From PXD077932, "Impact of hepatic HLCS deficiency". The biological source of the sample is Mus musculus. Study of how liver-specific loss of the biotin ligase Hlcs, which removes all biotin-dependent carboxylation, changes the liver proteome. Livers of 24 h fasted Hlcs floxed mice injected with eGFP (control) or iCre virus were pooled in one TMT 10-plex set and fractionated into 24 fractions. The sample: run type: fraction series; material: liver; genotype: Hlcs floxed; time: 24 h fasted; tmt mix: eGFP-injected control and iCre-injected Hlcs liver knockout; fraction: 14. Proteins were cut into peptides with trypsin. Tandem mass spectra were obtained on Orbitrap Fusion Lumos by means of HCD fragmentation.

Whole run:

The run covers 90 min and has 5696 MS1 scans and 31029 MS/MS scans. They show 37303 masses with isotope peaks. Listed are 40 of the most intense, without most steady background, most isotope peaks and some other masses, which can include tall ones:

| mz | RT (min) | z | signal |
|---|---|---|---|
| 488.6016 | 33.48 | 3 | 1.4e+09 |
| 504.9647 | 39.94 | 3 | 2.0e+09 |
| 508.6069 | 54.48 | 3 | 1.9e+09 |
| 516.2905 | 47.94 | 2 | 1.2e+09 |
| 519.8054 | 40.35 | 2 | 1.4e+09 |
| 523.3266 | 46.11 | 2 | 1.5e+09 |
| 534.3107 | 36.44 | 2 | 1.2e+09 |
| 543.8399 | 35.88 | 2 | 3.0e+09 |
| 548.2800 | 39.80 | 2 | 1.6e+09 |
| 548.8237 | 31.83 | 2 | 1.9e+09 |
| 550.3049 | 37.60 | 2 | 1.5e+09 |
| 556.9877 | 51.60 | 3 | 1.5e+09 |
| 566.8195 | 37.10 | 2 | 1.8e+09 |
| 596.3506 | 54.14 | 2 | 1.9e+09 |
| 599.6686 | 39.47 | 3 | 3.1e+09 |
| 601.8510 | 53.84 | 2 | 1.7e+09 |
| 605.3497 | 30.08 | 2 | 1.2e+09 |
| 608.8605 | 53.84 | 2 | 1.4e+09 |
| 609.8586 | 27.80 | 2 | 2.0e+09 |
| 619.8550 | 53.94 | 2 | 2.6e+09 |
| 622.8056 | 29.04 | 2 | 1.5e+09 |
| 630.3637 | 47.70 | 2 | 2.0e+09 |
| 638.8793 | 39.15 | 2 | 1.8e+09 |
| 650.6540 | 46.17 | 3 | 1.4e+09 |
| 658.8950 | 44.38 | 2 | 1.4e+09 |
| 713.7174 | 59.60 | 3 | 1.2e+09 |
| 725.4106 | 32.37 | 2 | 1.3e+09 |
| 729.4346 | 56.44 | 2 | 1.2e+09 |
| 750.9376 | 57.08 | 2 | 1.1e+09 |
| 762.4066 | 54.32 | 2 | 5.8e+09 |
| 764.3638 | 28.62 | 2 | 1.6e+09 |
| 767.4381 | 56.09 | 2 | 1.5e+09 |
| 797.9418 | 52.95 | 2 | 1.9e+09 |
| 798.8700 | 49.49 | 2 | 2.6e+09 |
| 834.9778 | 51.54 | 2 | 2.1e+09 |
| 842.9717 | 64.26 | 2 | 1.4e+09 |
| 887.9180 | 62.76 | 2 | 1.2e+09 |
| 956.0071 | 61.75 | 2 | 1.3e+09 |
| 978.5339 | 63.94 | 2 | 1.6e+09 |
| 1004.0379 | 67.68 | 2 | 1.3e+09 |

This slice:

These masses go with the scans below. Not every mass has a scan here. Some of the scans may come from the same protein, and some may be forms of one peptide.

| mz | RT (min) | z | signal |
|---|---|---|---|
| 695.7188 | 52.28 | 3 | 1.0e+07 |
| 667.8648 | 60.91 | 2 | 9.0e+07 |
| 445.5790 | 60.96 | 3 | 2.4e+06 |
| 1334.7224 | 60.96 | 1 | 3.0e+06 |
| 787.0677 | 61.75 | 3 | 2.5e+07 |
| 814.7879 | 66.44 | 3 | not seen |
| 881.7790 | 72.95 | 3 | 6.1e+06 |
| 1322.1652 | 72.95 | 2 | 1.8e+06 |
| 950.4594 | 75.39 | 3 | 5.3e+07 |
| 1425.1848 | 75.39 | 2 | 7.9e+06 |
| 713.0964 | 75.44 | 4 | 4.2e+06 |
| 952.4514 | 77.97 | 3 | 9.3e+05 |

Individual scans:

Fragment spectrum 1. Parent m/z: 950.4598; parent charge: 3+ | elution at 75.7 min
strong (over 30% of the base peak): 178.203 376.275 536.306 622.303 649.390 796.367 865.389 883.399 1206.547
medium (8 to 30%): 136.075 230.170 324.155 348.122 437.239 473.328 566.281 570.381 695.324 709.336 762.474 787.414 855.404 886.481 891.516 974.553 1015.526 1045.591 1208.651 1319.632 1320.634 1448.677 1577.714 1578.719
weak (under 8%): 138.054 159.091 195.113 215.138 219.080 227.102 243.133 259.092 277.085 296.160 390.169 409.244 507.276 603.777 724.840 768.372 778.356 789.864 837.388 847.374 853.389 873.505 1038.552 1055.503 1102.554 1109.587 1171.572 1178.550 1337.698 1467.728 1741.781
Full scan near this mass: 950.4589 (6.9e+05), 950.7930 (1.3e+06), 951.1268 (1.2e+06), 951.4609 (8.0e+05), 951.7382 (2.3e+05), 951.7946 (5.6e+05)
Possible peptides:
1. (tmt)-GYGDSSSPPEIEEYAM(ox)ELLC(cam)K(tmt) (99%)
Protein: Bifunctional epoxide hydrolase 2 (Ephx2, P34914)
Marked peaks:
b7	883.399
y2	536.306
y1	376.275
y3	649.390
b7-H2O	865.389
b4	622.303
b10	1206.547
b6	796.367
y4	762.474
tag ion	230.170
internal-PPE	324.155
a7	855.404
y6-CH4SO	974.553
y7-CH4SO	1045.591
y5	891.516
internal-PPEIEE	695.324
internal-PPEIE	566.281
immonium Y	136.075
internal-PPEI	437.239
b13 13C	1578.719
b5	709.336
b11 13C	1320.634
b11	1319.632
internal-AM(ox)E	348.122
y8-CH4SO	1208.651
b12	1448.677
b13	1577.714
y6	1038.552
internal-M(ox)E	277.085
a6	768.372
internal-EI	243.133
y7	1109.587
b6-H2O	778.356
a10	1178.550
internal-EE	259.092
internal-M(ox)EL	390.169
y5-H2O	873.505
internal-PE	227.102
internal-PP	195.113
y9-CH4SO	1337.698
b3	507.276
internal-AM(ox)	219.080
internal-EI-CO	215.138

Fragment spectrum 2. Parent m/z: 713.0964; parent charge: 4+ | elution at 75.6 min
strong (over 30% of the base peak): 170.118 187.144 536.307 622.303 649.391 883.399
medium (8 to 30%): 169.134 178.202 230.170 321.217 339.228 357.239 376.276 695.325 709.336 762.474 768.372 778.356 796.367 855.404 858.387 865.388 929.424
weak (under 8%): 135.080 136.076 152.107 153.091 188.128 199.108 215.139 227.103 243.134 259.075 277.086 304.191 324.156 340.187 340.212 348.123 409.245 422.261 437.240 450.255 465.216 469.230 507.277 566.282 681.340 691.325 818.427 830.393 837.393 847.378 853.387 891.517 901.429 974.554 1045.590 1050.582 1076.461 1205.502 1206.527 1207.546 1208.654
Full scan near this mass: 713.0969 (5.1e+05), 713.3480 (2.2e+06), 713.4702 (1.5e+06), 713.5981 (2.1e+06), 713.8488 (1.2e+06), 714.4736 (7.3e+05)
Same neutral mass as scan 1, at another charge and at about the same time. The peaks in common include that scan's b5, b6, b7, y1, y2, y3, y4 and y5.
Possible peptides:
1. (tmt)-GYGDSSSPPEIEEYAM(ox)ELLC(cam)K(tmt) (99%)
Protein: Bifunctional epoxide hydrolase 2 (Ephx2, P34914)
Marked peaks:
y2	536.307
y3	649.391
b7	883.399
b4	622.303
b7-H2O	865.388
y1	376.276
b6	796.367
a7	855.404
b6-H2O	778.356
y4	762.474
b5	709.336
internal-PPEIEE	695.325
tag ion	230.170
a6	768.372
y5	891.517
internal-PE	227.103
internal-PPE	324.156
internal-PPEIE	566.282
internal-M(ox)E	277.086
immonium Y	136.076
b3	507.277
b2	450.255
internal-PPEI	437.240
y7-CH4SO	1045.590
y6-CH4SO	974.554
internal-PEI	340.187
y8-CH4SO	1208.654
a2	422.261
internal-M(ox)E-H2O	259.075
internal-PEIE	469.230
a5	681.340
internal-PE-CO	199.108
internal-AM(ox)E	348.123
internal-EI	243.134
internal-EI-CO	215.139
b5-H2O	691.325

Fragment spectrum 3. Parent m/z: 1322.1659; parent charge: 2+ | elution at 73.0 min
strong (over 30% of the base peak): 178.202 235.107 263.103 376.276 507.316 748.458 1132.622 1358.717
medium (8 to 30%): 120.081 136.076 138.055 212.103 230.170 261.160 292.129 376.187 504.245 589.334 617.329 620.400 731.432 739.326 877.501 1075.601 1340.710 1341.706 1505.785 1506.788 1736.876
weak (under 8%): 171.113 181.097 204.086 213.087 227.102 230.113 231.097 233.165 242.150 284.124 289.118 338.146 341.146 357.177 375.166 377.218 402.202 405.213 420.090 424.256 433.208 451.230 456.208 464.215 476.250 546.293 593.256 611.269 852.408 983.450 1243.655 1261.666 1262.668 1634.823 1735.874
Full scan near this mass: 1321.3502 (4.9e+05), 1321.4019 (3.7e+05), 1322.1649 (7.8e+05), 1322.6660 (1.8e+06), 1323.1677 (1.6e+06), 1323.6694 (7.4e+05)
Possible peptides:
1. DFLLGAYQTEFPEGPTEQLMK(tmt) (99%)
Protein: Bifunctional epoxide hydrolase 2 (Ephx2, P34914)
Marked peaks:
y10	1358.717
y8	1132.622
b2	263.103
y1	376.276
y2	507.316
a2	235.107
y4	748.458
y3	620.400
tag ion	230.170
y7	1075.601
b3	376.187
y11 13C	1506.788
internal-YQ	292.129
immonium Y	136.076
y11	1505.785
immonium F	120.081
y5	877.501
b6	617.329
y10-H2O 13C	1341.706
y4-NH3	731.432
internal-FL	261.160
y10-H2O	1340.710
a6	589.334
internal-QT-H2O	212.103
y13 13C	1736.876
y9 13C	1262.668
b5	546.293
internal-QL	242.150
y9-H2O	1243.655
internal-FL-CO	233.165
y9	1261.666
internal-PEG	284.124
y13	1735.874
internal-PEGPTE	611.269
internal-TE	231.097
internal-LG	171.113
internal-LGAY	405.213
internal-PTEQ	456.208
internal-TE-H2O	213.087
internal-AYQT	464.215
internal-QT	230.113
y12	1634.823
internal-PE	227.102

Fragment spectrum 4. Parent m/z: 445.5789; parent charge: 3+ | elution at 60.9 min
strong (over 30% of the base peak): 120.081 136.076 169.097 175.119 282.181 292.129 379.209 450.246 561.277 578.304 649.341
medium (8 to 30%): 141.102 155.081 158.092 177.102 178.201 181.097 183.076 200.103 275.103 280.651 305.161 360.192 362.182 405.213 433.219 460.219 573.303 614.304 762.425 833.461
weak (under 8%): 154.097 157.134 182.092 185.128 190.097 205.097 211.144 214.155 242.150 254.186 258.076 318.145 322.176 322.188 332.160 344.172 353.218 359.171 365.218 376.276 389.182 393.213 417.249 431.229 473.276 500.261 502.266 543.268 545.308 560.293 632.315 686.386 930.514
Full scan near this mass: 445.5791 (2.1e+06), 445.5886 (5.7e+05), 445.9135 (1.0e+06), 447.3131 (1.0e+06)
Possible peptides:
1. YQIPALAQAGFR (99%)
Protein: Bifunctional epoxide hydrolase 2 (Ephx2, P34914)
Marked peaks:
b2	292.129
y4	450.246
immonium Y	136.076
y3	379.209
y5	578.304
immonium F	120.081
internal-IPA	282.181
y1	175.119
y5-NH3	561.277
internal-PA	169.097
y6	649.341
b3	405.213
internal-GF-CO	177.102
b5	573.303
b2-NH3	275.103
y1-NH3	158.092
y3-NH3	362.182
internal-PA-CO	141.102
internal-AQ	200.103
y2-NH3	305.161
y4-NH3	433.219
y8	833.461
y7	762.425
internal-PALA	353.218
internal-IP	211.144
b6	686.386
y2	322.188
internal-GF	205.097
y6-NH3	632.315
a5	545.308
internal-AL-CO	157.134
internal-QI-CO	214.155
y9	930.514
b4	502.266
internal-AL	185.128
internal-QI	242.150

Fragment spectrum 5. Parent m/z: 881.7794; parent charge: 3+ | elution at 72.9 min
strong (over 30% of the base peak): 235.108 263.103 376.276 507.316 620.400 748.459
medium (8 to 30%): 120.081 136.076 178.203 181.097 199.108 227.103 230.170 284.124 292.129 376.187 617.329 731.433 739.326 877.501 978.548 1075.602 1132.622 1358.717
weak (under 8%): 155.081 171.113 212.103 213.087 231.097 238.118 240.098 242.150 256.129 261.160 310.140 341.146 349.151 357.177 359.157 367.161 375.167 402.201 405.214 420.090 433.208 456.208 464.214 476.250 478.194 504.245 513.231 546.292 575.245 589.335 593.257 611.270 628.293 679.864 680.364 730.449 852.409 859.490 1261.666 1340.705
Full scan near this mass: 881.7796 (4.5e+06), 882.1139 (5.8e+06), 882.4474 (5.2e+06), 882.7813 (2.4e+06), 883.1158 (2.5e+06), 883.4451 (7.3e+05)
The same neutral mass as scan 3, in a different charge state and at about the same time. Shared peaks include scan 3's y2, y3, y4, y5, y7, y8, y9 and y10.
Possible peptides:
1. DFLLGAYQTEFPEGPTEQLMK(tmt) (99%)
Protein: Bifunctional epoxide hydrolase 2 (Ephx2, P34914)
Marked peaks:
y2	507.316
y3	620.400
y1	376.276
a2	235.108
b2	263.103
y4	748.459
b3	376.187
y10	1358.717
y5	877.501
tag ion	230.170
immonium F	120.081
y8	1132.622
y4-NH3	731.433
y7	1075.602
immonium Y	136.076
internal-YQ	292.129
internal-PEG	284.124
internal-PE	227.103
y6	978.548
internal-PT	199.108
internal-PT-H2O	181.097
b6	617.329
internal-TE	231.097
internal-QTE-H2O	341.146
y10++ 13C	680.364
internal-LG	171.113
internal-AYQT	464.214
internal-GPT-H2O	238.118
y10++	679.864
y5-H2O	859.490
y9	1261.666
internal-QL	242.150
internal-GPT	256.129
y4-H2O	730.449
internal-FL	261.160
internal-TE-H2O	213.087
internal-PTEQ	456.208
internal-PEGPTE	611.270
y10-H2O	1340.705
b5	546.292
internal-GP	155.081
internal-LGAY	405.214
internal-QTE	359.157
a6	589.335

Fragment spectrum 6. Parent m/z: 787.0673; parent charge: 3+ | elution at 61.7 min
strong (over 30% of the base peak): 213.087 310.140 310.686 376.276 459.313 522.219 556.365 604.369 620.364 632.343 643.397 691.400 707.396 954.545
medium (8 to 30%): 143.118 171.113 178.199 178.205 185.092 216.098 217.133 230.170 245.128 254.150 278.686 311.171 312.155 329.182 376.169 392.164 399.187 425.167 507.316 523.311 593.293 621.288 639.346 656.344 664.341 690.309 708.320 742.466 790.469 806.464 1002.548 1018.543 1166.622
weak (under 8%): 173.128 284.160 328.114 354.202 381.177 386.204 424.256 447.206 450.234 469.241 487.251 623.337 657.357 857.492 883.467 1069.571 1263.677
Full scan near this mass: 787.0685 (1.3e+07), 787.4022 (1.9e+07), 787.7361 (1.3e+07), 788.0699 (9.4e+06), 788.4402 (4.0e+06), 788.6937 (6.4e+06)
Possible peptides:
1. AVASLNTPFMPPDPDVSPM(ox)K(tmt) (95%)
Protein: Bifunctional epoxide hydrolase 2 (Ephx2, P34914)
Marked peaks:
y3-CH4SO	556.365
internal-PPDPD	522.219
internal-PPD	310.140
y4-CH4SO	643.397
y3	620.364
y1	376.276
y10-CH4SO++	632.343
y3++	310.686
y7-CH4SO	954.545
y2-CH4SO	459.313
y4	707.396
tag ion	230.170
y10++	664.341
b2	171.113
y2	523.311
y3-CH4SO++	278.686
a2	143.118
internal-PDV	312.155
y7	1018.543
b4-H2O	311.171
y5-CH4SO	742.466
b4	329.182
internal-PDVS	399.187
internal-PPDPDV	621.288
internal-PDPD	425.167
internal-PFM	376.169
b7-H2O	639.346
y9-CH4SO	1166.622
y5	806.464
internal-VSP	284.160
internal-DPD	328.114
y4++	354.202
y10-CH4SO	1263.677
y6-CH4SO	857.492
b7	657.357
b5-H2O	424.256
b9-H2O	883.467
y8-CH4SO	1069.571
internal-ASLN	386.204

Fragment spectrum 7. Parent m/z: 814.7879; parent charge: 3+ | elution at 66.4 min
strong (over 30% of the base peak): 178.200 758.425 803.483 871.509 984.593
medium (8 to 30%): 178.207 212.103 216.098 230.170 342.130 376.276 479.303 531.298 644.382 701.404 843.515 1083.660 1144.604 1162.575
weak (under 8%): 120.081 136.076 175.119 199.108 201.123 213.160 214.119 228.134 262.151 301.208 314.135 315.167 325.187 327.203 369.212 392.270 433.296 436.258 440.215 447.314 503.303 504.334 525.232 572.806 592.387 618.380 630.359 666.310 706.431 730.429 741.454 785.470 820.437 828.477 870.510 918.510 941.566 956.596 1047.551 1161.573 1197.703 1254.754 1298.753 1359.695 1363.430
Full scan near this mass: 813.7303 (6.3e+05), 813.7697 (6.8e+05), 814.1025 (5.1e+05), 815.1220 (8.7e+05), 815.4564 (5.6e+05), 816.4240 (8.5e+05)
Possible peptides: not identified

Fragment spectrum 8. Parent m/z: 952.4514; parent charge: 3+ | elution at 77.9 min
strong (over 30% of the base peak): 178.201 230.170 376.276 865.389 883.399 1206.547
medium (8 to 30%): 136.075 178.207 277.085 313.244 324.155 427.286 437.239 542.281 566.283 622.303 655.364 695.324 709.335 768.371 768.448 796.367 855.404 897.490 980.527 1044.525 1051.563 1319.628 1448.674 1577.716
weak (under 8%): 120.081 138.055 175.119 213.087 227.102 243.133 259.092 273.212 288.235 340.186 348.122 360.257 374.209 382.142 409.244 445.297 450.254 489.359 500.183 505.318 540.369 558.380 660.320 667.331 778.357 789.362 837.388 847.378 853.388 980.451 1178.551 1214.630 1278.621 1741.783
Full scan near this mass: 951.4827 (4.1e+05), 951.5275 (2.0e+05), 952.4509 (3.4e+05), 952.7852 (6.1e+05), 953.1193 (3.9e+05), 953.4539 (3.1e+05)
Relative to scan 1, the neutral mass is about 5.97 Da heavier. Shared peaks include that scan's b5, b6, b7, b10, b11, b12, b13 and y1.
Possible peptides:
1. (tmt)-GYGDSSSPPEIEEYAMELLC(cam)K(tmt) with a sodium ion in place of a proton (+21.982 Da); the site is not settled (90%)
Protein: Bifunctional epoxide hydrolase 2 (Ephx2, P34914)
Marked peaks:
b7	883.399
y1	376.276
b7-H2O	865.389
tag ion	230.170
b10	1206.547
internal-PPE	324.155
b4	622.303
a7	855.404
b6	796.367
immonium Y	136.075
internal-PPEIEE	695.324
b5	709.335
internal-PPEI	437.239
b11	1319.628
internal-PPEIE	566.283
b13	1577.716
a6	768.371
b12	1448.674
b6-H2O	778.357
b2	450.254
internal-PE	227.102
b8	980.451
internal-EI	243.133
a10	1178.551
internal-EE	259.092
internal-PEI	340.186

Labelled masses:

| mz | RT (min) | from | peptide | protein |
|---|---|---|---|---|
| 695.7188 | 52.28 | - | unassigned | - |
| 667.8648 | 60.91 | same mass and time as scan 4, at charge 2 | YQIPALAQAGFR | Ephx2 |
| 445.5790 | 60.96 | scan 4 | YQIPALAQAGFR | Ephx2 |
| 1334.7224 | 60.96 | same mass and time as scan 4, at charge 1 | YQIPALAQAGFR | Ephx2 |
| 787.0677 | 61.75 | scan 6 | AVASLNTPFMPPDPDVSPM(ox)K(tmt) | Ephx2 |
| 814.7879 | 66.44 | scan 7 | unassigned | - |
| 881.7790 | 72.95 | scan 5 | DFLLGAYQTEFPEGPTEQLMK(tmt) | Ephx2 |
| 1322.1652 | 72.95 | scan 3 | DFLLGAYQTEFPEGPTEQLMK(tmt) | Ephx2 |
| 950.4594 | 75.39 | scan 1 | (tmt)-GYGDSSSPPEIEEYAM(ox)ELLC(cam)K(tmt) | Ephx2 |
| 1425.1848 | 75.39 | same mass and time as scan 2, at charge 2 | (tmt)-GYGDSSSPPEIEEYAM(ox)ELLC(cam)K(tmt) | Ephx2 |
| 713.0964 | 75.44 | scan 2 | (tmt)-GYGDSSSPPEIEEYAM(ox)ELLC(cam)K(tmt) | Ephx2 |
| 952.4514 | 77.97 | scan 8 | (tmt)-GYGDSSSPPEIEEYAMELLC(cam)K(tmt) and a sodium ion in place of a proton (+21.982 Da), position not fixed by the fragments | Ephx2 |

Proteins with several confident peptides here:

- Scans 1, 2, 3, 4, 5, 6 and 8: 4 peptides of Bifunctional epoxide hydrolase 2 (Ephx2, P34914). These scans cover residues 35-55, 274-285, 293-313 and 352-371 of its 554 residues.